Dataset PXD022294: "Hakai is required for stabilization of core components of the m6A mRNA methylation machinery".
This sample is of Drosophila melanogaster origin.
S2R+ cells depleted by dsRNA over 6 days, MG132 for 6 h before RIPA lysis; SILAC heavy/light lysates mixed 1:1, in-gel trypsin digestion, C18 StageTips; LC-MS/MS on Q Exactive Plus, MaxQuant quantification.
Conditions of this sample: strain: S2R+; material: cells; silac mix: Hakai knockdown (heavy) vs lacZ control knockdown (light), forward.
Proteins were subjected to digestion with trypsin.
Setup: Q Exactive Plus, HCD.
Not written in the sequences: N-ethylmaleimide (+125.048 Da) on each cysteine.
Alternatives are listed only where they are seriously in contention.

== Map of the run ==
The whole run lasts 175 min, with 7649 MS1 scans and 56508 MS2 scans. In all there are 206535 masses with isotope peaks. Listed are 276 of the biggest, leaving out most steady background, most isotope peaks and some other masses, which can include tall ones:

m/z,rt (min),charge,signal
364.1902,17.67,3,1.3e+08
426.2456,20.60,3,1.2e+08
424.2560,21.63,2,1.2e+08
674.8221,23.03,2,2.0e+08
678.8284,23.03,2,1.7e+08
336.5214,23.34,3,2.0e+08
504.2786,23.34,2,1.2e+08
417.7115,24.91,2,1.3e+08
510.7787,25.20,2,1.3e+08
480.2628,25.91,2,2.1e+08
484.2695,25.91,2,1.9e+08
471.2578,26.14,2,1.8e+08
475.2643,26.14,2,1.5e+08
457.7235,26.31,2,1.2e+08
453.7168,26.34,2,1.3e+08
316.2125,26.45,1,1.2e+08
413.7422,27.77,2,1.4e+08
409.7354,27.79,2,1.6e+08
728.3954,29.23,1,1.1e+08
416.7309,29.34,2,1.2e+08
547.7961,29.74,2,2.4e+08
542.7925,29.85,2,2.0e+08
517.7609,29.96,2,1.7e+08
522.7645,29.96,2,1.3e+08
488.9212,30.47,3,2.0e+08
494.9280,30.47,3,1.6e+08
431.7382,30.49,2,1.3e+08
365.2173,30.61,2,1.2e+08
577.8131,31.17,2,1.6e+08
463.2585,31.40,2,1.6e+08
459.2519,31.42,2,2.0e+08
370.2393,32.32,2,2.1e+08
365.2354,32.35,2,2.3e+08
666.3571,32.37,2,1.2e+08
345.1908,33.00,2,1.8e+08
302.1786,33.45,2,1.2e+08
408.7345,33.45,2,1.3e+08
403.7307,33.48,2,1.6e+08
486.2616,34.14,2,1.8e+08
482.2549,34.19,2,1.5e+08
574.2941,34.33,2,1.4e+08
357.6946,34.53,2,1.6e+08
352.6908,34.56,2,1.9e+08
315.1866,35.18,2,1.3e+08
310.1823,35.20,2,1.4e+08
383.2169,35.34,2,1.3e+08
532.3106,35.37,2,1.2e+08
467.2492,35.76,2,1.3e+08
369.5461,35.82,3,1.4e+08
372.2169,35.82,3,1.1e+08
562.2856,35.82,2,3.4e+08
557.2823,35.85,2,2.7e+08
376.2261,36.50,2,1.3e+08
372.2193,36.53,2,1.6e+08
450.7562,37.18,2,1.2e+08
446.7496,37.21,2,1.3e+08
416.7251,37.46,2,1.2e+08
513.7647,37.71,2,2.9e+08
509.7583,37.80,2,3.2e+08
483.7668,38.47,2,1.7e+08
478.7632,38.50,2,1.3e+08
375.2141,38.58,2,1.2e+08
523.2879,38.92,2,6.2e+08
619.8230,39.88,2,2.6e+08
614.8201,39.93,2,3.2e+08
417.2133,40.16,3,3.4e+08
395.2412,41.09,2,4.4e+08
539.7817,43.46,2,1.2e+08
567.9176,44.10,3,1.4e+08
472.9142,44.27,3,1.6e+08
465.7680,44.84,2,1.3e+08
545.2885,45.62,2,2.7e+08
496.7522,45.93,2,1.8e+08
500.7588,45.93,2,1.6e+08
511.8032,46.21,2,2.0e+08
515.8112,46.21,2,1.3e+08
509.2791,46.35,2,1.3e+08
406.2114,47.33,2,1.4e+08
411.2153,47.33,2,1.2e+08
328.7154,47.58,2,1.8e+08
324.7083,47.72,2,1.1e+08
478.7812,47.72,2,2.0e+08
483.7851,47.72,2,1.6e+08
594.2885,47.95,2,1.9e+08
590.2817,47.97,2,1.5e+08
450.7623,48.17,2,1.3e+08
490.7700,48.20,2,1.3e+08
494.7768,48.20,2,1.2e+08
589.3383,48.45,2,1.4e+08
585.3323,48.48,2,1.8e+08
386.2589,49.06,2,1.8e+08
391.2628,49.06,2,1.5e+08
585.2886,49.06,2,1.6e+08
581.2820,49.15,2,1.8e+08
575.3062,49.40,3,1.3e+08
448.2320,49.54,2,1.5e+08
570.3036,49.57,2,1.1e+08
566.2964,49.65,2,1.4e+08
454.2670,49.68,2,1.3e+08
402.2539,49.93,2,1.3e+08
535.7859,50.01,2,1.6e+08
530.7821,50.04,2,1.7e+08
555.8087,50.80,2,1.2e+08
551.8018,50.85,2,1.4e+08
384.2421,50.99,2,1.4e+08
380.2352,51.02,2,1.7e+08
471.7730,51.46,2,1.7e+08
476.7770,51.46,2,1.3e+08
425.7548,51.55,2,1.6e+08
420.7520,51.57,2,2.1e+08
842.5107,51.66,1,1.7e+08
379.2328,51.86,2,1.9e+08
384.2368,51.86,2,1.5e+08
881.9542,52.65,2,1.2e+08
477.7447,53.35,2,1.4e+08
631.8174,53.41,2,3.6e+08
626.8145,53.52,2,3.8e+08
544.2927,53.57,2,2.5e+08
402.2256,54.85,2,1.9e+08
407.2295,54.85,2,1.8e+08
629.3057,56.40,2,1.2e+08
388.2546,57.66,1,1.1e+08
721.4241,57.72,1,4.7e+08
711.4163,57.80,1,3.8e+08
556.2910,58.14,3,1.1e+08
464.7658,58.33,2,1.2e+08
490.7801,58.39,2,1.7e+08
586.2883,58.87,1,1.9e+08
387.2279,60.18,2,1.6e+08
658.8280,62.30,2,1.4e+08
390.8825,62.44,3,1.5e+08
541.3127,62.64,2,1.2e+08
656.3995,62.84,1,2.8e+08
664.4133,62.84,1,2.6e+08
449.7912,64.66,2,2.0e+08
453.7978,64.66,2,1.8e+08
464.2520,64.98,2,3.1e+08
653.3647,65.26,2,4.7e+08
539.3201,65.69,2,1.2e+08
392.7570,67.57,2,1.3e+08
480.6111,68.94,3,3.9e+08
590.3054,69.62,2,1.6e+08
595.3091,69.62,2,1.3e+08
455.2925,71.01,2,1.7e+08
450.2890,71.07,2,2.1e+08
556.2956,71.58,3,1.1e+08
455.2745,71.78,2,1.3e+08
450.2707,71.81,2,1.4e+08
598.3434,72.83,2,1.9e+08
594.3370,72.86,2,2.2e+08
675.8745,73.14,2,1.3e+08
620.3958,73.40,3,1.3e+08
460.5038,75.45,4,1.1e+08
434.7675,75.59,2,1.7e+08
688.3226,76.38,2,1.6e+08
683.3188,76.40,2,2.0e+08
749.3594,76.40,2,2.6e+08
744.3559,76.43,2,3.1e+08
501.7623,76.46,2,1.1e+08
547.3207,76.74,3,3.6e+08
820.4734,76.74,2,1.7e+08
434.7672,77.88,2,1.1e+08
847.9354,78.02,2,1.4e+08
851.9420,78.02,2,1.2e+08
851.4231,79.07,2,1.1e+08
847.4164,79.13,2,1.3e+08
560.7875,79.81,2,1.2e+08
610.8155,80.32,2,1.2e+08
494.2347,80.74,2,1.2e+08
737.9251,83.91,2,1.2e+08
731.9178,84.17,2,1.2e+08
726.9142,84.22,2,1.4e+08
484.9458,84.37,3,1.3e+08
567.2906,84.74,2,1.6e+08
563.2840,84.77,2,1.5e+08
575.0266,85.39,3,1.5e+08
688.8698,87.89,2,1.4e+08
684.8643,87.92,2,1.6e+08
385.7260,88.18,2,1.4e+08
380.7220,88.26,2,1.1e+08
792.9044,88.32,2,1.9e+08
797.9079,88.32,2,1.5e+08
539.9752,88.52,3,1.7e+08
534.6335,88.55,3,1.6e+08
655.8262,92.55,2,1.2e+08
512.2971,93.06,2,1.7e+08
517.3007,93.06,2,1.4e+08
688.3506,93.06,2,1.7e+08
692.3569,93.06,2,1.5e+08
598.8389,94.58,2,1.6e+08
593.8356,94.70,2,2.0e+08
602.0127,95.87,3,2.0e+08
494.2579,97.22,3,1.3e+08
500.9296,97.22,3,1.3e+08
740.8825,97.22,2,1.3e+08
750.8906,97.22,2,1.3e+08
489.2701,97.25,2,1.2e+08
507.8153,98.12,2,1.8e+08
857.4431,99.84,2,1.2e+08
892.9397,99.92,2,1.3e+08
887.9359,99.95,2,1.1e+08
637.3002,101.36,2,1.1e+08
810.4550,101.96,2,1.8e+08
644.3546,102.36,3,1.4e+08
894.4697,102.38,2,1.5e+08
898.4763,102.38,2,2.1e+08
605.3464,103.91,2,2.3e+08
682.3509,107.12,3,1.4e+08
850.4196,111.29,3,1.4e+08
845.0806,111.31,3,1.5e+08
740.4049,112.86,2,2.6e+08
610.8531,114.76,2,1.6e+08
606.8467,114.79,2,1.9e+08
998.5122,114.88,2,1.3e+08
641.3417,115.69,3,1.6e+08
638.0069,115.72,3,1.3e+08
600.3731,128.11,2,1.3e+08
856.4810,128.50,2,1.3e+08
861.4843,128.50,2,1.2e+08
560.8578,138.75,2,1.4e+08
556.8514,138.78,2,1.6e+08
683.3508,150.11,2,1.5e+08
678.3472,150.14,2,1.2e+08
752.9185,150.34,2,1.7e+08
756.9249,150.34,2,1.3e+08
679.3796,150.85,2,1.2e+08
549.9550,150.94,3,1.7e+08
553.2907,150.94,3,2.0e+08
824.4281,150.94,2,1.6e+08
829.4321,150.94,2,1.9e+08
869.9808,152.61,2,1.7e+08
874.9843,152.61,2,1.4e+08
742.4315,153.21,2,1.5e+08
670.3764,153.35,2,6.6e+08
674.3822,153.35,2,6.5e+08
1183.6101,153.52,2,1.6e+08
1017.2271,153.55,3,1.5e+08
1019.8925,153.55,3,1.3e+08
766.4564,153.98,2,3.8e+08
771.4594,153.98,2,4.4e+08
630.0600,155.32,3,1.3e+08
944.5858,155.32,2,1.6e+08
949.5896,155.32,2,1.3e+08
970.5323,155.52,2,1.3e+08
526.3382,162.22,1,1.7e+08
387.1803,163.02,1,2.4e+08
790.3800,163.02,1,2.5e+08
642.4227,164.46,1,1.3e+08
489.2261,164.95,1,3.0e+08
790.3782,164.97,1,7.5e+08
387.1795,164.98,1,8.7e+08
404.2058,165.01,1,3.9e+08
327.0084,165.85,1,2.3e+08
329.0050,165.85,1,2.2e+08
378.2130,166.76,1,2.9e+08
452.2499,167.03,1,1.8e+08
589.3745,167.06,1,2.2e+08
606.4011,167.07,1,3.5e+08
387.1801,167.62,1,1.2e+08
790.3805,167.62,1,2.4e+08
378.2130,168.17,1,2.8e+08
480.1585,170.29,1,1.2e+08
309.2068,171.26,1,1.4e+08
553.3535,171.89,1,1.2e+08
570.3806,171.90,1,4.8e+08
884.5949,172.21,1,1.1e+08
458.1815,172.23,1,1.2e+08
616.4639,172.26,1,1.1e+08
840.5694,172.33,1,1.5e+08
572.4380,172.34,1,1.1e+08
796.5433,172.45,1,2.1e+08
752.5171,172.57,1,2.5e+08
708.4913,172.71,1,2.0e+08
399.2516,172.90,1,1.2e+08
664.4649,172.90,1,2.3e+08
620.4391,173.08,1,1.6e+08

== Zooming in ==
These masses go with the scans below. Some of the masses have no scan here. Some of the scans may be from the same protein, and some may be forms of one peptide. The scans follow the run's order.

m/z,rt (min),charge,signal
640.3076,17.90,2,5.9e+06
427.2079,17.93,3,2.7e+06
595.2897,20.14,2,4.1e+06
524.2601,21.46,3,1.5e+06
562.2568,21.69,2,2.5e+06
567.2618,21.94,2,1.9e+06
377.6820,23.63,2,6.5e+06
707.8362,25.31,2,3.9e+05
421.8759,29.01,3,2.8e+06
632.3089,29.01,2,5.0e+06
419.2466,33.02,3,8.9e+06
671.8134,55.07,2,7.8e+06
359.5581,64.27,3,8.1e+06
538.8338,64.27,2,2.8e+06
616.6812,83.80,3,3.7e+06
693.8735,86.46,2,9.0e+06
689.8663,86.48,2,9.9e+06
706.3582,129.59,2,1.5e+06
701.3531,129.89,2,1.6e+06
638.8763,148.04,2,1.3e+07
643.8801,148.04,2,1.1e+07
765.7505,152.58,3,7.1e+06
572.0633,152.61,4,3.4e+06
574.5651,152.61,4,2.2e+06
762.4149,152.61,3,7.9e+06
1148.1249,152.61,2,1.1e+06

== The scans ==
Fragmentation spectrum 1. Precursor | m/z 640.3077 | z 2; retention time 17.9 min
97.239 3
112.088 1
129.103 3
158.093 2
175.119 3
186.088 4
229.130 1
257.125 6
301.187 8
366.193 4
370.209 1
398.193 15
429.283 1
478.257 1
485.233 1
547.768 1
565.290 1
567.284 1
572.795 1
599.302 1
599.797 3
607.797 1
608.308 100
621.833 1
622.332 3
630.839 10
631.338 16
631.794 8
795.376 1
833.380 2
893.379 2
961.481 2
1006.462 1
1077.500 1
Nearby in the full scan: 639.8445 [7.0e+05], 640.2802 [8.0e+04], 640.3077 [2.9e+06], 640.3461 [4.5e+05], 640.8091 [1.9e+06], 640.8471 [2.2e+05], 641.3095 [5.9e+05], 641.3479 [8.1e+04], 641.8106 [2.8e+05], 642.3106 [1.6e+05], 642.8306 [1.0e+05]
Peak annotations: 175.119 (y1), 478.257 (y3), 795.376 (y6), 398.193 (y6++), 547.768 (y9++), 186.088 (b2), 257.125 (b3), 370.209 (b4), 485.233 (b5), 366.193 (y6-CH4SO++), 893.379 (y7-NH3), 1006.462 (y8-NH3), 1077.500 (y9-NH3), 158.093 (a2), 229.130 (a3), 608.308 (prec-CH4SO++), 631.794 (prec-NH3++), 112.088 (imm. R-NH3)
Assignment: NAALDSTEM[+15.9949]RR (confident)
Source protein: Importin subunit alpha (Kap-alpha1, O76521)

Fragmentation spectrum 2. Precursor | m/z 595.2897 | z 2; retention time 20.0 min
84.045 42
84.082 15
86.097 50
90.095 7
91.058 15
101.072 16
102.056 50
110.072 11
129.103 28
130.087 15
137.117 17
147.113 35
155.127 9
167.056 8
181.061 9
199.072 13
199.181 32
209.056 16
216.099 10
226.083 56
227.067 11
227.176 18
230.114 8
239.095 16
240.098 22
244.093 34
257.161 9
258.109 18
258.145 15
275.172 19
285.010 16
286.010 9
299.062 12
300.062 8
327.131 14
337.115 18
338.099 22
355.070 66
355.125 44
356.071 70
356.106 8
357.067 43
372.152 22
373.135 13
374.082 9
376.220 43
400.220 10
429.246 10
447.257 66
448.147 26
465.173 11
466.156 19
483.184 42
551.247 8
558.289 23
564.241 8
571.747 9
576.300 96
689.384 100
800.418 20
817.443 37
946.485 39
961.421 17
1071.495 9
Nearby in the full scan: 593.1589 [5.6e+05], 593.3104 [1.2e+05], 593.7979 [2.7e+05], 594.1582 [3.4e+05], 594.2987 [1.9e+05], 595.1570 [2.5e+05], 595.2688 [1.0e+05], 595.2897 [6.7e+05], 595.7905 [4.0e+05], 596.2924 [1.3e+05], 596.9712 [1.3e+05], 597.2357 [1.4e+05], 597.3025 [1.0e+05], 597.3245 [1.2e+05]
Peak annotations: 147.113 (y1), 275.172 (y2), 376.220 (y3), 447.257 (y4), 576.300 (y5), 689.384 (y6), 817.443 (y7), 946.485 (y8), 244.093 (b2), 373.135 (b3), 129.103 (y1-H2O), 130.087 (y1-NH3), 257.161 (y2-H2O), 258.145 (y2-NH3), 429.246 (y4-H2O), 558.289 (y5-H2O), 800.418 (y7-NH3), 400.220 (y7-H2O++), 226.083 (b2-H2O), 227.067 (b2-NH3), 355.125 (b3-H2O), 356.106 (b3-NH3), 483.184 (b4-H2O), 102.056 (a1), 216.099 (a2), 230.114 (int. TQ), 240.098 (int. EQ-H2O), 258.109 (int. EQ), 372.152 (int. NEQ), 84.045 (imm. E-H2O), 84.082 (imm. K-NH3), 86.097 (imm. L/I), 101.072 (imm. Q)
Assignment: ENEQLEATQK (confident)
Source protein: Importin subunit alpha (Kap-alpha1, O76521)

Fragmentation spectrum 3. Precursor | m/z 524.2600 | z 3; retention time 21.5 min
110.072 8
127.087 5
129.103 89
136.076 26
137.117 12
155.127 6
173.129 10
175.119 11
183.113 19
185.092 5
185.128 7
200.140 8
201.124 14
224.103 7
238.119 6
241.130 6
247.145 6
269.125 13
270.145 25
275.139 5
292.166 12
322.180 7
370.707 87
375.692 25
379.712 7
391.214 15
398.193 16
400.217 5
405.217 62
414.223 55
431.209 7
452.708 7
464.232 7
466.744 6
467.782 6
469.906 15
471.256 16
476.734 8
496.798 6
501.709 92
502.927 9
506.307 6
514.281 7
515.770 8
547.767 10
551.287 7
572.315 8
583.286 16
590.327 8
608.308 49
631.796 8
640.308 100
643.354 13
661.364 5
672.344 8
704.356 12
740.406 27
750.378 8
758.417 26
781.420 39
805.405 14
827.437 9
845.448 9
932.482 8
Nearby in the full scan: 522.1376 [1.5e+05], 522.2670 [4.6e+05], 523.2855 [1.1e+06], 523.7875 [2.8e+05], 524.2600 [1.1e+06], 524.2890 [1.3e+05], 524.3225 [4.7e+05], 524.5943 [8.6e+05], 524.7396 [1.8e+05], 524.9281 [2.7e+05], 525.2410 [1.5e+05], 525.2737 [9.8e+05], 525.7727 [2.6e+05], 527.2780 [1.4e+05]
Relative to scan 1, the neutral mass is about 291.16 Da heavier. Shared peaks include scan 1's y1, y6++ and y9++. Shifted by that mass: scan 1's b4 to 661.364 (b6 here).
Peak annotations: 175.119 (y1), 398.193 (y6++), 547.767 (y9++), 583.286 (y10++), 640.308 (y11++), 704.356 (y12++), 469.906 (y12+++), 292.166 (b2), 661.364 (b6), 515.770 (y9-CH4SO++), 551.287 (y10-CH4SO++), 608.308 (y11-CH4SO++), 631.796 (y11-NH3++), 275.139 (b2-NH3), 643.354 (b6-H2O), 322.180 (b6-H2O++), 502.927 (prec-CH4SO+++), 136.076 (imm. Y)
Assignment: YKNAALDSTEM[+15.9949]RR (probable)
Source protein: Importin subunit alpha (Kap-alpha1, O76521)

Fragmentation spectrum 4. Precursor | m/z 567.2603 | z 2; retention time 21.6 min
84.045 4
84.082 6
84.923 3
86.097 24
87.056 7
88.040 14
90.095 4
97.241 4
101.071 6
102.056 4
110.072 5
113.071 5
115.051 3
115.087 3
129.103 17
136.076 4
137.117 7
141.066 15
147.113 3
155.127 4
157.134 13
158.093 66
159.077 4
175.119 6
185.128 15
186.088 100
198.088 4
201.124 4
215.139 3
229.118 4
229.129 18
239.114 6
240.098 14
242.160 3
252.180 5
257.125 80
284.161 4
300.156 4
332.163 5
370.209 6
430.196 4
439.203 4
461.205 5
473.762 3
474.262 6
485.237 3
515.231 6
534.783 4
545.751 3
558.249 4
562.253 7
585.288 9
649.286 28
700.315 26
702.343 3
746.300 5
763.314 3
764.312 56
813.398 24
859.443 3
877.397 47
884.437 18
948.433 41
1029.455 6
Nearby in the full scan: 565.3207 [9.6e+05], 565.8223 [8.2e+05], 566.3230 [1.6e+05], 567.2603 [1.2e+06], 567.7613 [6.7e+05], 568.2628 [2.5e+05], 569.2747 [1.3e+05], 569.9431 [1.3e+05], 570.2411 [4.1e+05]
Compared with scan 1, the neutral mass is about 146.09 Da lighter. Shared peaks include that scan's b2, b3, b4 and b5. Shifted by that mass: scan 1's y3 to 332.163 (y2 here), y6 to 649.286 (y5 here).
Peak annotations: 185.128 (y1), 332.163 (y2), 461.205 (y3), 562.253 (y4), 649.286 (y5), 764.312 (y6), 877.397 (y7), 439.203 (y7++), 948.433 (y8), 186.088 (b2), 257.125 (b3), 370.209 (b4), 485.237 (b5), 585.288 (y5-CH4SO), 700.315 (y6-CH4SO), 746.300 (y6-H2O), 813.398 (y7-CH4SO), 430.196 (y7-H2O++), 884.437 (y8-CH4SO), 239.114 (b3-H2O), 240.098 (b3-NH3), 87.056 (a1), 158.093 (a2), 229.129 (a3), 558.249 (prec-H2O++), 201.124 (int. LD-CO), 229.118 (int. LD), 300.156 (int. ALD), 84.045 (imm. E-H2O), 86.097 (imm. L/I), 88.040 (imm. D), 102.056 (imm. E)
Assignment: NAALDSTEM[+15.9949]R[+10.0083] (confident)
Source protein: Importin subunit alpha (Kap-alpha1, O76521)

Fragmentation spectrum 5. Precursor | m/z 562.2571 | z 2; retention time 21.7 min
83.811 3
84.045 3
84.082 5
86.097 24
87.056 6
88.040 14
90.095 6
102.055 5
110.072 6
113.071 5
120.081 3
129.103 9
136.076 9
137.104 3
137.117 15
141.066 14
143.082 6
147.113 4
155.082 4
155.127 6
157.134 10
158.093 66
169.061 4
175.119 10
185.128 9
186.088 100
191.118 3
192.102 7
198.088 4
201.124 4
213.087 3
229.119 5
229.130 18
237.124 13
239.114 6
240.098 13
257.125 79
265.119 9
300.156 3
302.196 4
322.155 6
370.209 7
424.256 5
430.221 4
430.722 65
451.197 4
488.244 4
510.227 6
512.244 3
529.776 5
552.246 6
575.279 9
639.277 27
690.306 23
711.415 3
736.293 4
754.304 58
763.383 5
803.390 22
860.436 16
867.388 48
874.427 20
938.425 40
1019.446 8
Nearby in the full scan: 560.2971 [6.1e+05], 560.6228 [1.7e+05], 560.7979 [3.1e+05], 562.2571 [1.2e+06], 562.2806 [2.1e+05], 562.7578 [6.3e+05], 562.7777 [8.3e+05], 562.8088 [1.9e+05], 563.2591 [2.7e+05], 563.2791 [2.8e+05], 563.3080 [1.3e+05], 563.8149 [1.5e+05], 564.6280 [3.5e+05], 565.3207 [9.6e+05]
Against scan 4, this peptide measures about 10.01 Da lighter. The peaks in common include that scan's b2, b3 and b4. Moved by the same mass: that scan's y1 to 175.119, y2 to 322.155, y3 to 451.197, y4 to 552.246, y5 to 639.277.
Peak annotations: 175.119 (y1), 322.155 (y2), 451.197 (y3), 552.246 (y4), 639.277 (y5), 754.304 (y6), 867.388 (y7), 938.425 (y8), 186.088 (b2), 257.125 (b3), 370.209 (b4), 488.244 (y4-CH4SO), 575.279 (y5-CH4SO), 690.306 (y6-CH4SO), 736.293 (y6-H2O), 803.390 (y7-CH4SO), 874.427 (y8-CH4SO), 169.061 (b2-NH3), 239.114 (b3-H2O), 240.098 (b3-NH3), 87.056 (a1), 158.093 (a2), 229.130 (a3), 143.082 (int. AA), 157.134 (int. AL-CO), 185.128 (int. AL), 201.124 (int. LD-CO), 229.119 (int. LD), 300.156 (int. ALD), 84.045 (imm. E-H2O), 86.097 (imm. L/I), 88.040 (imm. D), 102.055 (imm. E)
Assignment: NAALDSTEM[+15.9949]R (confident)
Source protein: Importin subunit alpha (Kap-alpha1, O76521)

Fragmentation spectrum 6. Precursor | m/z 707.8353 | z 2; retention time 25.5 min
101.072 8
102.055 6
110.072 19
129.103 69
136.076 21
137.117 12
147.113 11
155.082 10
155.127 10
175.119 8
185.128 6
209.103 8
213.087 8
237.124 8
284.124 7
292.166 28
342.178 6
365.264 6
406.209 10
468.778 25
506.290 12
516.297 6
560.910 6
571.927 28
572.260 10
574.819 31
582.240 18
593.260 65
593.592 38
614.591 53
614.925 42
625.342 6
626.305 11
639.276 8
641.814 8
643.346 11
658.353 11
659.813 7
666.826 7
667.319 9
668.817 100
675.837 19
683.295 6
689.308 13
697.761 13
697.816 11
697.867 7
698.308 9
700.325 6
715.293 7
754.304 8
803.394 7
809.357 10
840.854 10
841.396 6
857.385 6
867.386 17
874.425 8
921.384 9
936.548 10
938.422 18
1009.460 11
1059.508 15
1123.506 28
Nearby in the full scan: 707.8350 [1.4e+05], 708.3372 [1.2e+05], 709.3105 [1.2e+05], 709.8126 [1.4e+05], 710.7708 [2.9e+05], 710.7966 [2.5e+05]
Against scan 3, the neutral mass is about 156.10 Da lighter. The peaks in common include scan 3's b2 and y1. Shifted by that mass, divided by the ion's charge: scan 3's y12++ to 626.305 (y11++ here).
Peak annotations: 175.119 (y1), 639.276 (y5), 754.304 (y6), 867.386 (y7), 938.422 (y8), 1009.460 (y9), 1123.506 (y10), 626.305 (y11++), 292.166 (b2), 406.209 (b3), 803.394 (y7-CH4SO), 874.425 (y8-CH4SO), 1059.508 (y10-CH4SO), 675.837 (prec-CH4SO++), 102.055 (imm. E), 136.076 (imm. Y)
Assignment: YKNAALDSTEM[+15.9949]R (confident)
Source protein: Importin subunit alpha (Kap-alpha1, O76521)

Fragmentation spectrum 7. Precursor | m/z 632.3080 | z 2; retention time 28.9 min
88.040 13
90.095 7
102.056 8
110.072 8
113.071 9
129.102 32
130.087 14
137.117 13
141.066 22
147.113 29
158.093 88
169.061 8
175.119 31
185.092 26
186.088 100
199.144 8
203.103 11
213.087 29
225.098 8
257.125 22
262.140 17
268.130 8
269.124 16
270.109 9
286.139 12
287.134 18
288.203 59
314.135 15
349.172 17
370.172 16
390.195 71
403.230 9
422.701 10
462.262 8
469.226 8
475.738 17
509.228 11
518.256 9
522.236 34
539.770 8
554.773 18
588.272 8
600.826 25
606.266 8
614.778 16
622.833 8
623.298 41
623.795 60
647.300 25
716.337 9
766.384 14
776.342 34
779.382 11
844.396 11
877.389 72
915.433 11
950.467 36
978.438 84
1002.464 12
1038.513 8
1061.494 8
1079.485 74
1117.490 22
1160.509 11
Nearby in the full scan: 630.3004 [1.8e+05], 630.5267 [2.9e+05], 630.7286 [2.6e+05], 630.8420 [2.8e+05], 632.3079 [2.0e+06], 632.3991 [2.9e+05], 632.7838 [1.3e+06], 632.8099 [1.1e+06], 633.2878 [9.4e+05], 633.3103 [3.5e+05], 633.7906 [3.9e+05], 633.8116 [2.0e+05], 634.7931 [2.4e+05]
Against scan 1, the neutral mass is about 16.00 Da lighter. Recurring here: scan 1's b2, b3 and y1. Moved by the same mass, divided by the ion's charge: that scan's y3 to 462.262, y6 to 779.382, y6++ to 390.195, y9++ to 539.770.
Peak annotations: 175.119 (y1), 462.262 (y3), 779.382 (y6), 390.195 (y6++), 539.770 (y9++), 186.088 (b2), 257.125 (b3), 877.389 (y7-NH3), 169.061 (b2-NH3), 158.093 (a2), 623.795 (prec-NH3++), 88.040 (imm. D), 102.056 (imm. E)
Assignment: NAALDSTEMRR (probable)
Source protein: Importin subunit alpha (Kap-alpha1, O76521)

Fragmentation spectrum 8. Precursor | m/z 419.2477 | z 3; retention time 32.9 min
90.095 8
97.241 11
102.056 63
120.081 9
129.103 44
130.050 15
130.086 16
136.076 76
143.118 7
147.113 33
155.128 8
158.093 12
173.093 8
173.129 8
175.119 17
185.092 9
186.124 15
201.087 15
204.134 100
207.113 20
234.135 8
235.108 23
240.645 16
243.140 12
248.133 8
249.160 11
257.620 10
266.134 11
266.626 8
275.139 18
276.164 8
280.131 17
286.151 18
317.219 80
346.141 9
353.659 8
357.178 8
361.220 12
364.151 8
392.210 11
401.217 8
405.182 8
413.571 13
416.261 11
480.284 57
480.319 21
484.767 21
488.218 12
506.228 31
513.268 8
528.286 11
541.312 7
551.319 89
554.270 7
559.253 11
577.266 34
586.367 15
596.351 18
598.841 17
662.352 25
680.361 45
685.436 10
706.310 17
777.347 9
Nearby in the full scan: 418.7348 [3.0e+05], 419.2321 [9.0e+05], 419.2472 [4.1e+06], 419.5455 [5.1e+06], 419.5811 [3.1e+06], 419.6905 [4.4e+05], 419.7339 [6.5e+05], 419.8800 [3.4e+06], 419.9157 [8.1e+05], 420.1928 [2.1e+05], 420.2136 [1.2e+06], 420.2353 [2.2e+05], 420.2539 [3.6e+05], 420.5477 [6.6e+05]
Peak annotations: 175.119 (y1), 416.261 (y3), 586.367 (y5), 685.436 (y6), 286.151 (b4++), 484.767 (b8++), 541.312 (b9++), 158.093 (y1-NH3), 554.270 (b4-NH3), 413.571 (prec-NH3+++), 102.056 (imm. E)
Assignment: RREEVGIQLR (probable)
Source protein: Importin subunit alpha (Kap-alpha1, O76521)
Likely co-fragmented peptide: M[+15.9949]KETAEAYLGK, 3+, precursor 419.55. Ions: 147.113 (y1), 204.134 (y2), 317.219 (y3), 405.182 (b3), 480.284 (y4), 506.228 (b4), 551.319 (y5), 577.266 (b5), 680.361 (y6), 706.310 (b6), 777.347 (b7)

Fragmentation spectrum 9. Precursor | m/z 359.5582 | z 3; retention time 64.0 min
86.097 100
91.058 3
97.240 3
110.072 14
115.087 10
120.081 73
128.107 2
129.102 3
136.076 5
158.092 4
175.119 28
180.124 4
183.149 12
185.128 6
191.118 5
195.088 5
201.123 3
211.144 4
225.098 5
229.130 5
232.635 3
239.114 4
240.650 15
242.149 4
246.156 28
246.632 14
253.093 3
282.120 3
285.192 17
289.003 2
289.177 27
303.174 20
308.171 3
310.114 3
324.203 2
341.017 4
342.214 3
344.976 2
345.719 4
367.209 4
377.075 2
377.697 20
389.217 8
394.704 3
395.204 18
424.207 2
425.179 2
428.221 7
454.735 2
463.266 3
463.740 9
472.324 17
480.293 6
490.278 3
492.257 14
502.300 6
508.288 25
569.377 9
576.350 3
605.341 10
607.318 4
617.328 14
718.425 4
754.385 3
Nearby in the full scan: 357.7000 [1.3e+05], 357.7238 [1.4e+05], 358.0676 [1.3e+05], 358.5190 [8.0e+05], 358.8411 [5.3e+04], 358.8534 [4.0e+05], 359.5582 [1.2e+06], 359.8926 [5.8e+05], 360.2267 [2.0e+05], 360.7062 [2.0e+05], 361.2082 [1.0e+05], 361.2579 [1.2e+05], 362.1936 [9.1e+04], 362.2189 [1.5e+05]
Peak annotations: 175.119 (y1), 246.156 (y2), 180.124 (y3++), 472.324 (y4), 569.377 (y5), 285.192 (y5++), 201.123 (b2), 395.204 (b4), 508.288 (b5), 605.341 (b6), 303.174 (b6++), 718.425 (b7), 158.092 (y1-NH3), 229.130 (y2-NH3), 342.214 (y3-NH3), 490.278 (b5-H2O), 367.209 (a4), 480.293 (a5), 183.149 (int. LP-CO), 185.128 (int. LA), 195.088 (int. HG), 211.144 (int. LP), 225.098 (int. SH), 282.120 (int. SHG), 308.171 (int. HGL), 86.097 (imm. L/I), 110.072 (imm. H)
Assignment: ISHGLPILAR (confident)
Source protein: Importin subunit alpha (Kap-alpha1, O76521)

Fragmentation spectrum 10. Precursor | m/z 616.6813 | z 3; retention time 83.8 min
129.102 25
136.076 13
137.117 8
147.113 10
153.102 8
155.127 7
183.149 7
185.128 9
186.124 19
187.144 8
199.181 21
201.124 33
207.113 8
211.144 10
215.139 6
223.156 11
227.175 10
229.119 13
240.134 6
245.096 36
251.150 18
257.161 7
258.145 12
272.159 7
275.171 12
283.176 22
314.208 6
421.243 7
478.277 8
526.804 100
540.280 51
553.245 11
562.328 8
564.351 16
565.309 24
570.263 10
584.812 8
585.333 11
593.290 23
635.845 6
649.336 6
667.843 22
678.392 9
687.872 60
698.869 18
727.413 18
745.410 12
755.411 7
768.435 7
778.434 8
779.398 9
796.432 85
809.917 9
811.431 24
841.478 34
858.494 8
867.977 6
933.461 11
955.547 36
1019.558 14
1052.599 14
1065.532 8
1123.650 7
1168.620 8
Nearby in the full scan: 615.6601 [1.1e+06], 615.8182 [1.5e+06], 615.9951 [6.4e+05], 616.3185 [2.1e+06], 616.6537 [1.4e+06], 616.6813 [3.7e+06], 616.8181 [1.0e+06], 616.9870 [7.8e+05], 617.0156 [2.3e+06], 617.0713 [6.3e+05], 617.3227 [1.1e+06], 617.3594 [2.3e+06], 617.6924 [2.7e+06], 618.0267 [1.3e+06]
Peak annotations: 147.113 (y1), 275.171 (y2), 745.410 (y6), 858.494 (y7), 955.547 (y8), 478.277 (y8++), 1052.599 (y9), 526.804 (y9++), 811.431 (y14++), 867.977 (y15++), 227.175 (b2), 314.208 (b3), 585.333 (b5), 796.432 (b7), 129.102 (y1-H2O), 257.161 (y2-H2O), 258.145 (y2-NH3), 779.398 (b7-NH3), 199.181 (a2), 768.435 (a7), 183.149 (int. PI-CO), 201.124 (int. LS), 211.144 (int. PI), 229.119 (int. EV)
Assignment: LLSRDPNPPIEEVIQK (confident)
Source protein: Importin subunit alpha (Kap-alpha1, O76521)

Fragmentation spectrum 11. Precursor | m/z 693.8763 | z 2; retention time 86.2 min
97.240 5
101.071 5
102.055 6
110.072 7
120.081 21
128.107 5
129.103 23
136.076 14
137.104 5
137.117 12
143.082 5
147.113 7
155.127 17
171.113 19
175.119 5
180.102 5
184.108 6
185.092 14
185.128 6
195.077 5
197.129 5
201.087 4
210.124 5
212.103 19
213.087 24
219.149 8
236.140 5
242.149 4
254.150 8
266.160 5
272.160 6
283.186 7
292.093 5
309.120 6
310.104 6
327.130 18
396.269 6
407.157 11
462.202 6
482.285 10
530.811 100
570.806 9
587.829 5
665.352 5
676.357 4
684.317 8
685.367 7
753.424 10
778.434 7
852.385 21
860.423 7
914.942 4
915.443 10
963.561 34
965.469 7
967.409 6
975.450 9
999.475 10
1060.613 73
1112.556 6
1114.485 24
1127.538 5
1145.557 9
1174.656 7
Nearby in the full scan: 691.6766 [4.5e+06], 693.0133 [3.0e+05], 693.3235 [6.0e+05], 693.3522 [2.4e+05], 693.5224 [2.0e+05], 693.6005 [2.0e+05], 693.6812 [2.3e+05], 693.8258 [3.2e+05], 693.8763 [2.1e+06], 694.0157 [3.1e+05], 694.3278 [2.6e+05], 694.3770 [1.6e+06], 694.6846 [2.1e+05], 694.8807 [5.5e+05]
Peak annotations: 155.127 (y1), 283.186 (y2), 396.269 (y3), 753.424 (y6), 963.561 (y8), 482.285 (y8++), 1060.613 (y9), 530.811 (y9++), 1174.656 (y10), 587.829 (y10++), 213.087 (b2), 327.130 (b3), 137.117 (y1-H2O), 266.160 (y2-NH3), 195.077 (b2-H2O), 309.120 (b3-H2O), 310.104 (b3-NH3), 407.157 (b4-NH3), 185.092 (a2), 184.108 (int. PN-CO), 212.103 (int. PN), 242.149 (int. IQ), 665.352 (int. PPIEEV), 101.071 (imm. Q), 102.055 (imm. E)
Assignment: DPNPPIEEVIQK[+8.0142] (confident)
Source protein: Importin subunit alpha (Kap-alpha1, O76521)

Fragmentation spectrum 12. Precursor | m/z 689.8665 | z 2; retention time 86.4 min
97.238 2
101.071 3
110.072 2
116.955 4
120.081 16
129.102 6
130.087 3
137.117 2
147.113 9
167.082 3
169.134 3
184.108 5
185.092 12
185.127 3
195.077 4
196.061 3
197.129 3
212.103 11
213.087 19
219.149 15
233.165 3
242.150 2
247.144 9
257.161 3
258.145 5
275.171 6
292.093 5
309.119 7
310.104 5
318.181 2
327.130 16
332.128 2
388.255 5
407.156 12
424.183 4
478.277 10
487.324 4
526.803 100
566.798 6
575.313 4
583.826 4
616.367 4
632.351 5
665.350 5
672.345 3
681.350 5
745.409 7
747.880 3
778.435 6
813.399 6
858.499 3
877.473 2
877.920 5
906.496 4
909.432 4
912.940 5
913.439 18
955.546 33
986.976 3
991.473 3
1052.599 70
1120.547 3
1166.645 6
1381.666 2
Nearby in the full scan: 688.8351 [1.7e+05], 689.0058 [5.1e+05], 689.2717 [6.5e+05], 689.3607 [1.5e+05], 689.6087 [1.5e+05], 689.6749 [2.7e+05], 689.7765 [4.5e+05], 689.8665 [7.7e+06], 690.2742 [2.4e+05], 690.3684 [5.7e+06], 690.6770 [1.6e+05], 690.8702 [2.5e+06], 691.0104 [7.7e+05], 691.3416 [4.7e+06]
Relative to scan 11, this peptide measures about 8.02 Da lighter. The peaks in common include scan 11's b2 and b3. Moved by the same mass: scan 11's y1 to 147.113, y2 to 275.171, y3 to 388.255, y6 to 745.409, y8 to 955.546.
Peak annotations: 147.113 (y1), 275.171 (y2), 388.255 (y3), 487.324 (y4), 616.367 (y5), 745.409 (y6), 858.499 (y7), 955.546 (y8), 478.277 (y8++), 1052.599 (y9), 526.803 (y9++), 1166.645 (y10), 583.826 (y10++), 632.351 (y11++), 213.087 (b2), 327.130 (b3), 424.183 (b4), 991.473 (b9), 129.102 (y1-H2O), 130.087 (y1-NH3), 257.161 (y2-H2O), 258.145 (y2-NH3), 575.313 (y10-NH3++), 195.077 (b2-H2O), 309.119 (b3-H2O), 310.104 (b3-NH3), 407.156 (b4-NH3), 185.092 (a2), 681.350 (prec-NH3++), 184.108 (int. PN-CO), 212.103 (int. PN), 242.150 (int. IQ), 665.350 (int. PPIEEV), 101.071 (imm. Q)
Assignment: DPNPPIEEVIQK (confident)
Source protein: Importin subunit alpha (Kap-alpha1, O76521)

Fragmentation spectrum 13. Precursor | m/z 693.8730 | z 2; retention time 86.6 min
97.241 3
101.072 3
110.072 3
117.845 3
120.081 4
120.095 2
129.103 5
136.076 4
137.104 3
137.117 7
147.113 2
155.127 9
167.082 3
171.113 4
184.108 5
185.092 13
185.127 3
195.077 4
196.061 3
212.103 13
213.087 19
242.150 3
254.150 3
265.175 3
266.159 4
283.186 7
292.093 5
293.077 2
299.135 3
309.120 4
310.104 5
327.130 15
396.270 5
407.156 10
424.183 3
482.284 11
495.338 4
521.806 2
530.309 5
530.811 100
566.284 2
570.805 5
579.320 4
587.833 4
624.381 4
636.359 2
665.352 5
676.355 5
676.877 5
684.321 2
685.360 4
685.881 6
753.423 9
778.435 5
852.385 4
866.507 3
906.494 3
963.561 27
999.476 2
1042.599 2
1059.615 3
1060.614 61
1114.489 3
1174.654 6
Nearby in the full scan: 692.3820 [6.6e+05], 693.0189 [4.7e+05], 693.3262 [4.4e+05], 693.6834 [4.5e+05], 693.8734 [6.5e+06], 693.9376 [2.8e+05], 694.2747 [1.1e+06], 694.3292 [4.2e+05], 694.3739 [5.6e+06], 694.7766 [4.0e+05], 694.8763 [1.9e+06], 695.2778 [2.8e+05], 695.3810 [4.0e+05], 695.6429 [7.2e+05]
Same precursor as scan 11 and at about the same time. Recurring here: that scan's y3, y6, y8, y8++, y9, y9++, y10 and y10++.
Peak annotations: 155.127 (y1), 283.186 (y2), 396.270 (y3), 495.338 (y4), 624.381 (y5), 753.423 (y6), 866.507 (y7), 963.561 (y8), 482.284 (y8++), 1060.614 (y9), 530.811 (y9++), 1174.654 (y10), 587.833 (y10++), 636.359 (y11++), 213.087 (b2), 327.130 (b3), 424.183 (b4), 137.117 (y1-H2O), 265.175 (y2-H2O), 266.159 (y2-NH3), 1042.599 (y9-H2O), 521.806 (y9-H2O++), 579.320 (y10-NH3++), 195.077 (b2-H2O), 309.120 (b3-H2O), 310.104 (b3-NH3), 407.156 (b4-NH3), 185.092 (a2), 299.135 (a3), 685.360 (prec-NH3++), 184.108 (int. PN-CO), 212.103 (int. PN), 242.150 (int. IQ), 566.284 (int. PPIEE), 665.352 (int. PPIEEV), 101.072 (imm. Q)
Assignment: DPNPPIEEVIQK[+8.0142] (confident)
Source protein: Importin subunit alpha (Kap-alpha1, O76521)

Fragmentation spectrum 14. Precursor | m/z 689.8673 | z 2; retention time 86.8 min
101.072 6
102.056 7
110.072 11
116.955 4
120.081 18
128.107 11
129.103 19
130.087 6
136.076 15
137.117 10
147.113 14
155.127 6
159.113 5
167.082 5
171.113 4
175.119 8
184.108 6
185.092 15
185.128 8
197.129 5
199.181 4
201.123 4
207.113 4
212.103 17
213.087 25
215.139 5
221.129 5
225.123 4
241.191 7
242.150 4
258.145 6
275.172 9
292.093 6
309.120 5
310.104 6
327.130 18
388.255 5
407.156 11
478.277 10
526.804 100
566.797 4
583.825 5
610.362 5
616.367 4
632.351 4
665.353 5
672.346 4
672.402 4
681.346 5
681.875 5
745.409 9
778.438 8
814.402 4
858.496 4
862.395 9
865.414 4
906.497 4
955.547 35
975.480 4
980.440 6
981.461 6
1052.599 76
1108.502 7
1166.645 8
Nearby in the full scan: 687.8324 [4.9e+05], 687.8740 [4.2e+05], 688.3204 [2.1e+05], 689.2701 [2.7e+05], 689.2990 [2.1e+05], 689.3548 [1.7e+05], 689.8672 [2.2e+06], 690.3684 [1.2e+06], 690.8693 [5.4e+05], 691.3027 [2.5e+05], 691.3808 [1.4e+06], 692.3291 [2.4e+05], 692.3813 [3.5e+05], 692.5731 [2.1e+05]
Same precursor as scan 12 and at about the same time. The peaks in common include scan 12's y7, y8, y8++, y9, y9++, y10, y10++ and y11++.
Peak annotations: 147.113 (y1), 275.172 (y2), 388.255 (y3), 616.367 (y5), 745.409 (y6), 858.496 (y7), 955.547 (y8), 478.277 (y8++), 1052.599 (y9), 526.804 (y9++), 1166.645 (y10), 583.825 (y10++), 632.351 (y11++), 213.087 (b2), 327.130 (b3), 129.103 (y1-H2O), 130.087 (y1-NH3), 258.145 (y2-NH3), 309.120 (b3-H2O), 310.104 (b3-NH3), 407.156 (b4-NH3), 185.092 (a2), 681.346 (prec-NH3++), 184.108 (int. PN-CO), 212.103 (int. PN), 242.150 (int. IQ), 665.353 (int. PPIEEV), 101.072 (imm. Q), 102.056 (imm. E)
Assignment: DPNPPIEEVIQK (confident)
Source protein: Importin subunit alpha (Kap-alpha1, O76521)

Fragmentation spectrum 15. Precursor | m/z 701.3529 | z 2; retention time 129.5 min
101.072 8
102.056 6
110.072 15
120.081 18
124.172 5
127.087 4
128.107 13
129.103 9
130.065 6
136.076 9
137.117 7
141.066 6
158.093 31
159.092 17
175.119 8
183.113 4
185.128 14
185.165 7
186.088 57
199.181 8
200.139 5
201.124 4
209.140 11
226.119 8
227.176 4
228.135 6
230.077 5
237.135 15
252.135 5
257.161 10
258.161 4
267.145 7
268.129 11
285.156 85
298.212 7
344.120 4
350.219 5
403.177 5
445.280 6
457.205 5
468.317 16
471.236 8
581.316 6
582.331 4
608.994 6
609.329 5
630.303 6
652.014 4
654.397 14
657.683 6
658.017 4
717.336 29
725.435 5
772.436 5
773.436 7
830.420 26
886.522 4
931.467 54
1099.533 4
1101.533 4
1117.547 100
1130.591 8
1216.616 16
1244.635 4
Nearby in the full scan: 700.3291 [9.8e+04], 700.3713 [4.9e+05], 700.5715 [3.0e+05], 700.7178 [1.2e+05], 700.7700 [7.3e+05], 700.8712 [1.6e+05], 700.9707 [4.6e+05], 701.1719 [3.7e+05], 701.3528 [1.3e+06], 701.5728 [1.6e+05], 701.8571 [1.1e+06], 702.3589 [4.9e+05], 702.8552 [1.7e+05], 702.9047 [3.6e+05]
Peak annotations: 175.119 (y1), 403.177 (y2), 630.303 (y4), 717.336 (y5), 830.420 (y6), 931.467 (y7), 1117.547 (y8), 1216.616 (y9), 186.088 (b2), 285.156 (b3), 471.236 (b4), 1099.533 (y8-H2O), 267.145 (b3-H2O), 268.129 (b3-NH3), 158.093 (a2), 257.161 (a3), 183.113 (int. LS-H2O), 200.139 (int. NL-CO), 201.124 (int. LS), 228.135 (int. NL), 159.092 (imm. W)
Assignment: NAVWTLSNLCR (confident)
Source protein: Importin subunit alpha (Kap-alpha1, O76521)

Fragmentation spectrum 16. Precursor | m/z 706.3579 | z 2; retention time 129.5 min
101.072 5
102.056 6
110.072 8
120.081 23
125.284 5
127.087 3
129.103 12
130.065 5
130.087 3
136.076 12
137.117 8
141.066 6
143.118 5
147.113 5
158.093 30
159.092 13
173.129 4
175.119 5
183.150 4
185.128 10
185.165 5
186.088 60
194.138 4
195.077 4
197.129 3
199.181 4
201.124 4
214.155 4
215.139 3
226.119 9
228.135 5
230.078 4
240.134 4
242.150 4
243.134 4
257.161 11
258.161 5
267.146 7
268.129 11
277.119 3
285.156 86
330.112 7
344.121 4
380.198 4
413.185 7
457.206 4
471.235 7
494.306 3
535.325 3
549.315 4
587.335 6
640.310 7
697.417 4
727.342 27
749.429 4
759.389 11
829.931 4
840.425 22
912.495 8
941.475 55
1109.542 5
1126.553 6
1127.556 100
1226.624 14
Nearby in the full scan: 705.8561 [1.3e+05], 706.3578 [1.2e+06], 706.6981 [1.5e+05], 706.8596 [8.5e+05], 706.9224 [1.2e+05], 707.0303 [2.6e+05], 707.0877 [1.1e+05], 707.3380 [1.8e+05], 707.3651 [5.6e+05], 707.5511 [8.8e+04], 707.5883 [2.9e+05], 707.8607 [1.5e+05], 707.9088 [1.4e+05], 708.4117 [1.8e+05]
Relative to scan 15, this peptide measures about 10.01 Da heavier. Shared peaks include scan 15's b2, b3 and b4. Moved by the same mass: scan 15's y1 to 185.128, y2 to 413.185, y4 to 640.310, y5 to 727.342, y6 to 840.425.
Peak annotations: 185.128 (y1), 413.185 (y2), 640.310 (y4), 727.342 (y5), 840.425 (y6), 941.475 (y7), 1127.556 (y8), 1226.624 (y9), 186.088 (b2), 285.156 (b3), 471.235 (b4), 1109.542 (y8-H2O), 267.146 (b3-H2O), 268.129 (b3-NH3), 158.093 (a2), 257.161 (a3), 173.129 (int. LS-CO), 197.129 (int. TL-H2O), 201.124 (int. LS), 215.139 (int. TL), 228.135 (int. NL), 159.092 (imm. W)
Assignment: NAVWTLSNLCR[+10.0083] (confident)
Source protein: Importin subunit alpha (Kap-alpha1, O76521)

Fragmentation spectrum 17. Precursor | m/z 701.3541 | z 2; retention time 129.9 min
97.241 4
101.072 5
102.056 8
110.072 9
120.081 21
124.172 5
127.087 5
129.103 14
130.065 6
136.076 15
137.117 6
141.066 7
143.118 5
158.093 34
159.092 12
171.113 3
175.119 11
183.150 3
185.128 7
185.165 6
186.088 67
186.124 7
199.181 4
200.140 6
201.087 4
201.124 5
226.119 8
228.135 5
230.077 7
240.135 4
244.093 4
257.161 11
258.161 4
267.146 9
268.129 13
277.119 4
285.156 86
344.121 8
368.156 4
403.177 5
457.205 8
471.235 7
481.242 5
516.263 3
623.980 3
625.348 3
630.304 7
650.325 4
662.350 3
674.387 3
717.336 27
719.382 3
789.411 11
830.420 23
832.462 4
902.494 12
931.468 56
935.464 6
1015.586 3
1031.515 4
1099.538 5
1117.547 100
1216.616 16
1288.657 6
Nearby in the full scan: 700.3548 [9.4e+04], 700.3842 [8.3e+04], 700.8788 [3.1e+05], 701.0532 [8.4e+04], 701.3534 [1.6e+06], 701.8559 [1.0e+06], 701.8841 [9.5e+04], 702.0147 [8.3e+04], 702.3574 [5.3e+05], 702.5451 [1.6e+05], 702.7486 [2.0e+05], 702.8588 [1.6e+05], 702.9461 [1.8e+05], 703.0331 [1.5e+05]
Same precursor as scan 15 and at about the same time. The peaks in common include that scan's y1, y2, y4, y5, y6, y7, y8 and y9.
Peak annotations: 175.119 (y1), 403.177 (y2), 516.263 (y3), 630.304 (y4), 717.336 (y5), 830.420 (y6), 931.468 (y7), 1117.547 (y8), 1216.616 (y9), 186.088 (b2), 285.156 (b3), 471.235 (b4), 1099.538 (y8-H2O), 267.146 (b3-H2O), 268.129 (b3-NH3), 158.093 (a2), 257.161 (a3), 143.118 (int. AV-CO), 171.113 (int. AV), 200.140 (int. NL-CO), 201.124 (int. LS), 228.135 (int. NL), 159.092 (imm. W)
Assignment: NAVWTLSNLCR (confident)
Source protein: Importin subunit alpha (Kap-alpha1, O76521)

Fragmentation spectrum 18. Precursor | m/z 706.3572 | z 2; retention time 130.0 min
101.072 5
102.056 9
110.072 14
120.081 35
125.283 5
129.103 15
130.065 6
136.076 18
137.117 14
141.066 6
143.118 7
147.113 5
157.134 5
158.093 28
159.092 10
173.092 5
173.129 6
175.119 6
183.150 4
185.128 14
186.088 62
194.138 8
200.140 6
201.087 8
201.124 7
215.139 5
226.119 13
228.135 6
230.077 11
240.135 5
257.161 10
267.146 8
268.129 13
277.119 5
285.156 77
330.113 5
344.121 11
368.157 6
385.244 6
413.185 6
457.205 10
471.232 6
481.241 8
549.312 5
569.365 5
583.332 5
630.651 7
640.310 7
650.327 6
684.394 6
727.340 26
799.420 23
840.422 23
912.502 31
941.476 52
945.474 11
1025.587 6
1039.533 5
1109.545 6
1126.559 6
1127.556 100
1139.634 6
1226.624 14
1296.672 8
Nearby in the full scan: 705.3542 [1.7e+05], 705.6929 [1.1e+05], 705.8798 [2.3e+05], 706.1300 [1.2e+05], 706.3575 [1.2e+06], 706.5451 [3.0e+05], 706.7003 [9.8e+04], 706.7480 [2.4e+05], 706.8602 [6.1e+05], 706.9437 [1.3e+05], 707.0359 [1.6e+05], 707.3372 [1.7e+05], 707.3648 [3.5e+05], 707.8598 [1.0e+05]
Same precursor as scan 16 and at about the same time. Recurring here: scan 16's y1, y2, y4, y5, y6, y7, y8 and y9.
Peak annotations: 185.128 (y1), 413.185 (y2), 640.310 (y4), 727.340 (y5), 840.422 (y6), 941.476 (y7), 1127.556 (y8), 1226.624 (y9), 186.088 (b2), 285.156 (b3), 471.232 (b4), 1109.545 (y8-H2O), 267.146 (b3-H2O), 268.129 (b3-NH3), 158.093 (a2), 257.161 (a3), 173.129 (int. LS-CO), 200.140 (int. NL-CO), 201.124 (int. LS), 215.139 (int. TL), 228.135 (int. NL), 159.092 (imm. W)
Assignment: NAVWTLSNLCR[+10.0083] (confident)
Source protein: Importin subunit alpha (Kap-alpha1, O76521)

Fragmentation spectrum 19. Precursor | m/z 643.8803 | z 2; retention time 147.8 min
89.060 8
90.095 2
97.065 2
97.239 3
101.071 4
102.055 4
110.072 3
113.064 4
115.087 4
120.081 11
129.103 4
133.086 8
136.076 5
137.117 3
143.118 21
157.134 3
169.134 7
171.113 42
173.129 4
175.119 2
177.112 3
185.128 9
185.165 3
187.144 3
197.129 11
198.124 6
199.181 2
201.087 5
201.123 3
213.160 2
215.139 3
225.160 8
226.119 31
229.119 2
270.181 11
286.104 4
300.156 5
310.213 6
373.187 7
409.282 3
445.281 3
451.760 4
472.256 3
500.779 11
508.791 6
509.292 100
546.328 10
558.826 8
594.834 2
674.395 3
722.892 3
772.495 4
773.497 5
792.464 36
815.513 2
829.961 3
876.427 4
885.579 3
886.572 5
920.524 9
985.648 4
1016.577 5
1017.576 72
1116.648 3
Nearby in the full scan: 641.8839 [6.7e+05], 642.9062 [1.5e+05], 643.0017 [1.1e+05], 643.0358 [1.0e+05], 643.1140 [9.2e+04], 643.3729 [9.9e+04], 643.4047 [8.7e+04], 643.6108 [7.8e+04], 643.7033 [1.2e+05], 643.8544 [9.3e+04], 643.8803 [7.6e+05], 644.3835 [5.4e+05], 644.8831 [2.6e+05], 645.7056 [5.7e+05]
Peak annotations: 185.128 (y1), 445.281 (y3), 546.328 (y4), 792.464 (y6), 920.524 (y7), 1017.576 (y8), 509.292 (y8++), 1116.648 (y9), 558.826 (y9++), 171.113 (b2), 270.181 (b3), 451.760 (y7-H2O++), 500.779 (y8-NH3++), 143.118 (a2), 169.134 (int. VP-CO), 173.129 (int. VT-CO), 185.165 (int. IV-CO), 197.129 (int. VP), 198.124 (int. PQ-CO), 201.123 (int. VT), 213.160 (int. IV), 226.119 (int. PQ), 310.213 (int. IVP), 373.187 (int. PQF), 472.256 (int. VPQF), 101.071 (imm. Q), 120.081 (imm. F)
Assignment: GIVPQFVTFLR[+10.0083] (confident)
Source protein: Importin subunit alpha (Kap-alpha1, O76521)

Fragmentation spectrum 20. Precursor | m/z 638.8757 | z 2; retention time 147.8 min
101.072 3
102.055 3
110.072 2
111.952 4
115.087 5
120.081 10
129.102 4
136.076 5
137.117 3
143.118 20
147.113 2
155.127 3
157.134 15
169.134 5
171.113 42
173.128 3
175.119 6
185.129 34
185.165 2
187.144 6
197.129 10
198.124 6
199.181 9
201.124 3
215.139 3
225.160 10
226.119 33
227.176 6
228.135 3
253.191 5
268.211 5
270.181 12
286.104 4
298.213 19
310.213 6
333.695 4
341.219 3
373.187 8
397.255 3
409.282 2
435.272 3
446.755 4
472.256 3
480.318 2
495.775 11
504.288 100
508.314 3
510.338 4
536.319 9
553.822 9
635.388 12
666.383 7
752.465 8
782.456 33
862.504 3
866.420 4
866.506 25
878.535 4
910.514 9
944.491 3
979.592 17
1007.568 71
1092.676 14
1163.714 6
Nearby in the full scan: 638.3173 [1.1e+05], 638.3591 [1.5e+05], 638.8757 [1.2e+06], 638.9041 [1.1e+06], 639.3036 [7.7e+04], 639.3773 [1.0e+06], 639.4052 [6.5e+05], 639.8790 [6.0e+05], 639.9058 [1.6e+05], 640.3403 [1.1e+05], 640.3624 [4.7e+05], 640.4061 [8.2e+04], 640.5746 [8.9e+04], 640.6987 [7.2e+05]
Relative to scan 19, the neutral mass is about 10.01 Da lighter. Shared peaks include that scan's b2 and b3. Shifted by that mass: that scan's y1 to 175.119, y3 to 435.272, y4 to 536.319, y6 to 782.456, y7 to 910.514.
Peak annotations: 175.119 (y1), 435.272 (y3), 536.319 (y4), 635.388 (y5), 782.456 (y6), 910.514 (y7), 1007.568 (y8), 504.288 (y8++), 553.822 (y9++), 171.113 (b2), 270.181 (b3), 446.755 (y7-H2O++), 495.775 (y8-NH3++), 143.118 (a2), 169.134 (int. VP-CO), 173.128 (int. VT-CO), 197.129 (int. VP), 198.124 (int. PQ-CO), 201.124 (int. VT), 226.119 (int. PQ), 310.213 (int. IVP), 373.187 (int. PQF), 472.256 (int. VPQF), 101.072 (imm. Q), 120.081 (imm. F)
Assignment: GIVPQFVTFLR (confident)
Source protein: Importin subunit alpha (Kap-alpha1, O76521)

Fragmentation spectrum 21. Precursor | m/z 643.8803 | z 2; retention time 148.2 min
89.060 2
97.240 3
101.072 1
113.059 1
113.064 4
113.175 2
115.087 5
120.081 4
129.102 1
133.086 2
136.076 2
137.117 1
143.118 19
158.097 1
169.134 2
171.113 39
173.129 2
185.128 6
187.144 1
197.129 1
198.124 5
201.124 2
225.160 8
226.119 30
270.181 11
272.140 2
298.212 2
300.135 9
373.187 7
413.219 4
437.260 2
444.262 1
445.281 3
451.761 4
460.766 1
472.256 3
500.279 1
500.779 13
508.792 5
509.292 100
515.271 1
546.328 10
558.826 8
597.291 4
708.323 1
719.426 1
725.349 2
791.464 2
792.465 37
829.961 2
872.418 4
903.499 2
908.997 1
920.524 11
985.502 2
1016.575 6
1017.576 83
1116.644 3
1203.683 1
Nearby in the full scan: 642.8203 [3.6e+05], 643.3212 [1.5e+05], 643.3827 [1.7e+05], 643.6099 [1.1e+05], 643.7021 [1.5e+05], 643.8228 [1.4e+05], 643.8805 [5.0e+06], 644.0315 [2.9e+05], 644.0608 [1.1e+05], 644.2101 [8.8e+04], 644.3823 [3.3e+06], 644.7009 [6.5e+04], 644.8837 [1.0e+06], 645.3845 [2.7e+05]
The same precursor as scan 19 and at about the same time. Shared peaks include that scan's y3, y4, y6, y7, y8, y8++, y9 and y9++.
Peak annotations: 185.128 (y1), 298.212 (y2), 445.281 (y3), 546.328 (y4), 792.465 (y6), 920.524 (y7), 460.766 (y7++), 1017.576 (y8), 509.292 (y8++), 1116.644 (y9), 558.826 (y9++), 171.113 (b2), 270.181 (b3), 903.499 (y7-NH3), 451.761 (y7-H2O++), 500.779 (y8-NH3++), 143.118 (a2), 169.134 (int. VP-CO), 173.129 (int. VT-CO), 197.129 (int. VP), 198.124 (int. PQ-CO), 201.124 (int. VT), 226.119 (int. PQ), 373.187 (int. PQF), 472.256 (int. VPQF), 101.072 (imm. Q), 120.081 (imm. F)
Assignment: GIVPQFVTFLR[+10.0083] (confident)
Source protein: Importin subunit alpha (Kap-alpha1, O76521)

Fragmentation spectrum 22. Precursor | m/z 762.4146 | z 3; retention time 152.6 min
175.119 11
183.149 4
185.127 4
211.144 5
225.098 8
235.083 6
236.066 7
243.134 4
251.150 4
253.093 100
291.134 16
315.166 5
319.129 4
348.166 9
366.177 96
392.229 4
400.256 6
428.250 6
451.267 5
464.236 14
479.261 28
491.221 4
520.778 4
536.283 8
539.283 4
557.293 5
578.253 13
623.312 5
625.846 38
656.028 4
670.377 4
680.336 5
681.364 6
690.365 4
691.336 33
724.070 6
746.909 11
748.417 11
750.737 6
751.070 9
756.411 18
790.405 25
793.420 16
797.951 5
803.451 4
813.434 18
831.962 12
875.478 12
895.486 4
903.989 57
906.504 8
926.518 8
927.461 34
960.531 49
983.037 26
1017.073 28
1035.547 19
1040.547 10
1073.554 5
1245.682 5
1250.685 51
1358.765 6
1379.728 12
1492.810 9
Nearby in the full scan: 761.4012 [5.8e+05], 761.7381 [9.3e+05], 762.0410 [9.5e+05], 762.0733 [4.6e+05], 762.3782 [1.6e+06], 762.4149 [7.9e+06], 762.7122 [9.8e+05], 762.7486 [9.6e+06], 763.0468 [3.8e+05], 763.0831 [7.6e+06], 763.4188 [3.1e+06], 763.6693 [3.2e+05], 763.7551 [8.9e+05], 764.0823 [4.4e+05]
Peak annotations: 175.119 (y1), 491.221 (y4), 578.253 (y5), 691.336 (y6), 790.405 (y7), 927.461 (y8), 464.236 (y8++), 1040.547 (y9), 520.778 (y9++), 1250.685 (y11), 625.846 (y11++), 1379.728 (y12), 690.365 (y12++), 1492.810 (y13), 746.909 (y13++), 803.451 (y14++), 831.962 (y15++), 875.478 (y16++), 903.989 (y17++), 960.531 (y18++), 1017.073 (y19++), 724.070 (y20+++), 253.093 (b2), 366.177 (b3), 479.261 (b4), 536.283 (b5), 623.312 (b6), 680.336 (b7), 793.420 (b8), 906.504 (b9), 1035.547 (b10), 1245.682 (b12), 1358.765 (b13), 748.417 (b14++), 797.951 (b15++), 681.364 (y12-H2O++), 235.083 (b2-H2O), 348.166 (b3-H2O), 225.098 (a2), 451.267 (a4), 756.411 (prec-H2O+++), 183.149 (int. PL-CO), 211.144 (int. PL), 243.134 (int. LE), 251.150 (int. HL), 315.166 (int. LSN)
Assignment: DHLLGSGILEPLLHVLSNSDR (confident)
Source protein: Importin subunit alpha (Kap-alpha1, O76521)

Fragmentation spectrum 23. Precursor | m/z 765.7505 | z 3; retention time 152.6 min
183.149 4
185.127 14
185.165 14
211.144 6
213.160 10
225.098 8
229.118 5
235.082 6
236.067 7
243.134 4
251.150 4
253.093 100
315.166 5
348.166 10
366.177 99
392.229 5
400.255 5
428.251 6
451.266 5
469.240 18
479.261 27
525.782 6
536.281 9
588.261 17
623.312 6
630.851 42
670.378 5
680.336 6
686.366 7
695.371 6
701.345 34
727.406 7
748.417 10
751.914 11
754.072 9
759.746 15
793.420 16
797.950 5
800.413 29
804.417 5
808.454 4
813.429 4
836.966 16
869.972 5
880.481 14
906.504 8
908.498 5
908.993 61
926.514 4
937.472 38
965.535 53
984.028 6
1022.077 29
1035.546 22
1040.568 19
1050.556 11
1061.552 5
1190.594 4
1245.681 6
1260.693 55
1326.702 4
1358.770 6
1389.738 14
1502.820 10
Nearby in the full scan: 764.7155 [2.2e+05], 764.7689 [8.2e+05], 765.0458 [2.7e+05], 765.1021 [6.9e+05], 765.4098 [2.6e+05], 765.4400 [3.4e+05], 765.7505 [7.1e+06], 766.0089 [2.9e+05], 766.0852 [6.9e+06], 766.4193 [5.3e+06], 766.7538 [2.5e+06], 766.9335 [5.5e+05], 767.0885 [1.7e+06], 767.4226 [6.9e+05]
Relative to scan 22, this peptide measures about 10.01 Da heavier. The peaks in common include scan 22's b7, b8, b9, b10, b12, b13, b14++ and b15++. Moved by the same mass: scan 22's y1 to 185.127, y5 to 588.261, y6 to 701.345, y7 to 800.413, y8 to 937.472.
Peak annotations: 185.127 (y1), 588.261 (y5), 701.345 (y6), 800.413 (y7), 937.472 (y8), 469.240 (y8++), 1050.556 (y9), 525.782 (y9++), 1260.693 (y11), 630.851 (y11++), 1389.738 (y12), 695.371 (y12++), 1502.820 (y13), 751.914 (y13++), 808.454 (y14++), 836.966 (y15++), 880.481 (y16++), 908.993 (y17++), 965.535 (y18++), 1022.077 (y19++), 727.406 (y20+++), 253.093 (b2), 366.177 (b3), 479.261 (b4), 536.281 (b5), 623.312 (b6), 680.336 (b7), 793.420 (b8), 906.504 (b9), 1035.546 (b10), 1245.681 (b12), 1358.770 (b13), 748.417 (b14++), 797.950 (b15++), 686.366 (y12-H2O++), 235.082 (b2-H2O), 348.166 (b3-H2O), 225.098 (a2), 451.266 (a4), 759.746 (prec-H2O+++), 183.149 (int. PL-CO), 185.165 (int. VL-CO), 211.144 (int. PL), 213.160 (int. VL), 243.134 (int. LE), 251.150 (int. HL), 315.166 (int. LSN)
Assignment: DHLLGSGILEPLLHVLSNSDR[+10.0083] (confident)
Source protein: Importin subunit alpha (Kap-alpha1, O76521)

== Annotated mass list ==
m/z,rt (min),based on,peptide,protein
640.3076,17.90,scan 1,NAALDSTEM[+15.9949]RR,Kap-alpha1
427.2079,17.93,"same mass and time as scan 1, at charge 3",NAALDSTEM[+15.9949]RR,Kap-alpha1
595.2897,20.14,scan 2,ENEQLEATQK,Kap-alpha1
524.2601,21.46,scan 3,YKNAALDSTEM[+15.9949]RR,Kap-alpha1
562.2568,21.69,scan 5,NAALDSTEM[+15.9949]R,Kap-alpha1
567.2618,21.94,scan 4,NAALDSTEM[+15.9949]R[+10.0083],Kap-alpha1
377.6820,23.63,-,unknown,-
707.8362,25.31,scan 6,YKNAALDSTEM[+15.9949]R,Kap-alpha1
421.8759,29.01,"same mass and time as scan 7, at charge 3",NAALDSTEMRR,Kap-alpha1
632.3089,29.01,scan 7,NAALDSTEMRR,Kap-alpha1
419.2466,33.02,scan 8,RREEVGIQLR,Kap-alpha1
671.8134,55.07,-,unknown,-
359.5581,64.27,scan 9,ISHGLPILAR,Kap-alpha1
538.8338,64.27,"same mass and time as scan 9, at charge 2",ISHGLPILAR,Kap-alpha1
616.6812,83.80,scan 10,LLSRDPNPPIEEVIQK,Kap-alpha1
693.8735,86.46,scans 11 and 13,DPNPPIEEVIQK[+8.0142],Kap-alpha1
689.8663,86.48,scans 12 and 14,DPNPPIEEVIQK,Kap-alpha1
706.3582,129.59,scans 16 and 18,NAVWTLSNLCR[+10.0083],Kap-alpha1
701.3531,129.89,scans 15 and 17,NAVWTLSNLCR,Kap-alpha1
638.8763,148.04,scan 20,GIVPQFVTFLR,Kap-alpha1
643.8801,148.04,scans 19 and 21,GIVPQFVTFLR[+10.0083],Kap-alpha1
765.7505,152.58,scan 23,DHLLGSGILEPLLHVLSNSDR[+10.0083],Kap-alpha1
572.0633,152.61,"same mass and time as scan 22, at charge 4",DHLLGSGILEPLLHVLSNSDR,Kap-alpha1
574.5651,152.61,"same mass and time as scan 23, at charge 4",DHLLGSGILEPLLHVLSNSDR[+10.0083],Kap-alpha1
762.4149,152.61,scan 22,DHLLGSGILEPLLHVLSNSDR,Kap-alpha1
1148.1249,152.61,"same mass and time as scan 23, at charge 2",DHLLGSGILEPLLHVLSNSDR[+10.0083],Kap-alpha1

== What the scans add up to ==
- Scans 1, 2, 3, 4, 5, 6, 7, 8, 9, 10, 11, 12, 13, 14, 15, 16, 17, 18, 19, 20, 21, 22 and 23: 12 peptides of Importin subunit alpha (Kap-alpha1, O76521). These scans cover residues 9-31, 108-117, 121-147, 216-236, 242-252 and 263-272 of its 543 residues.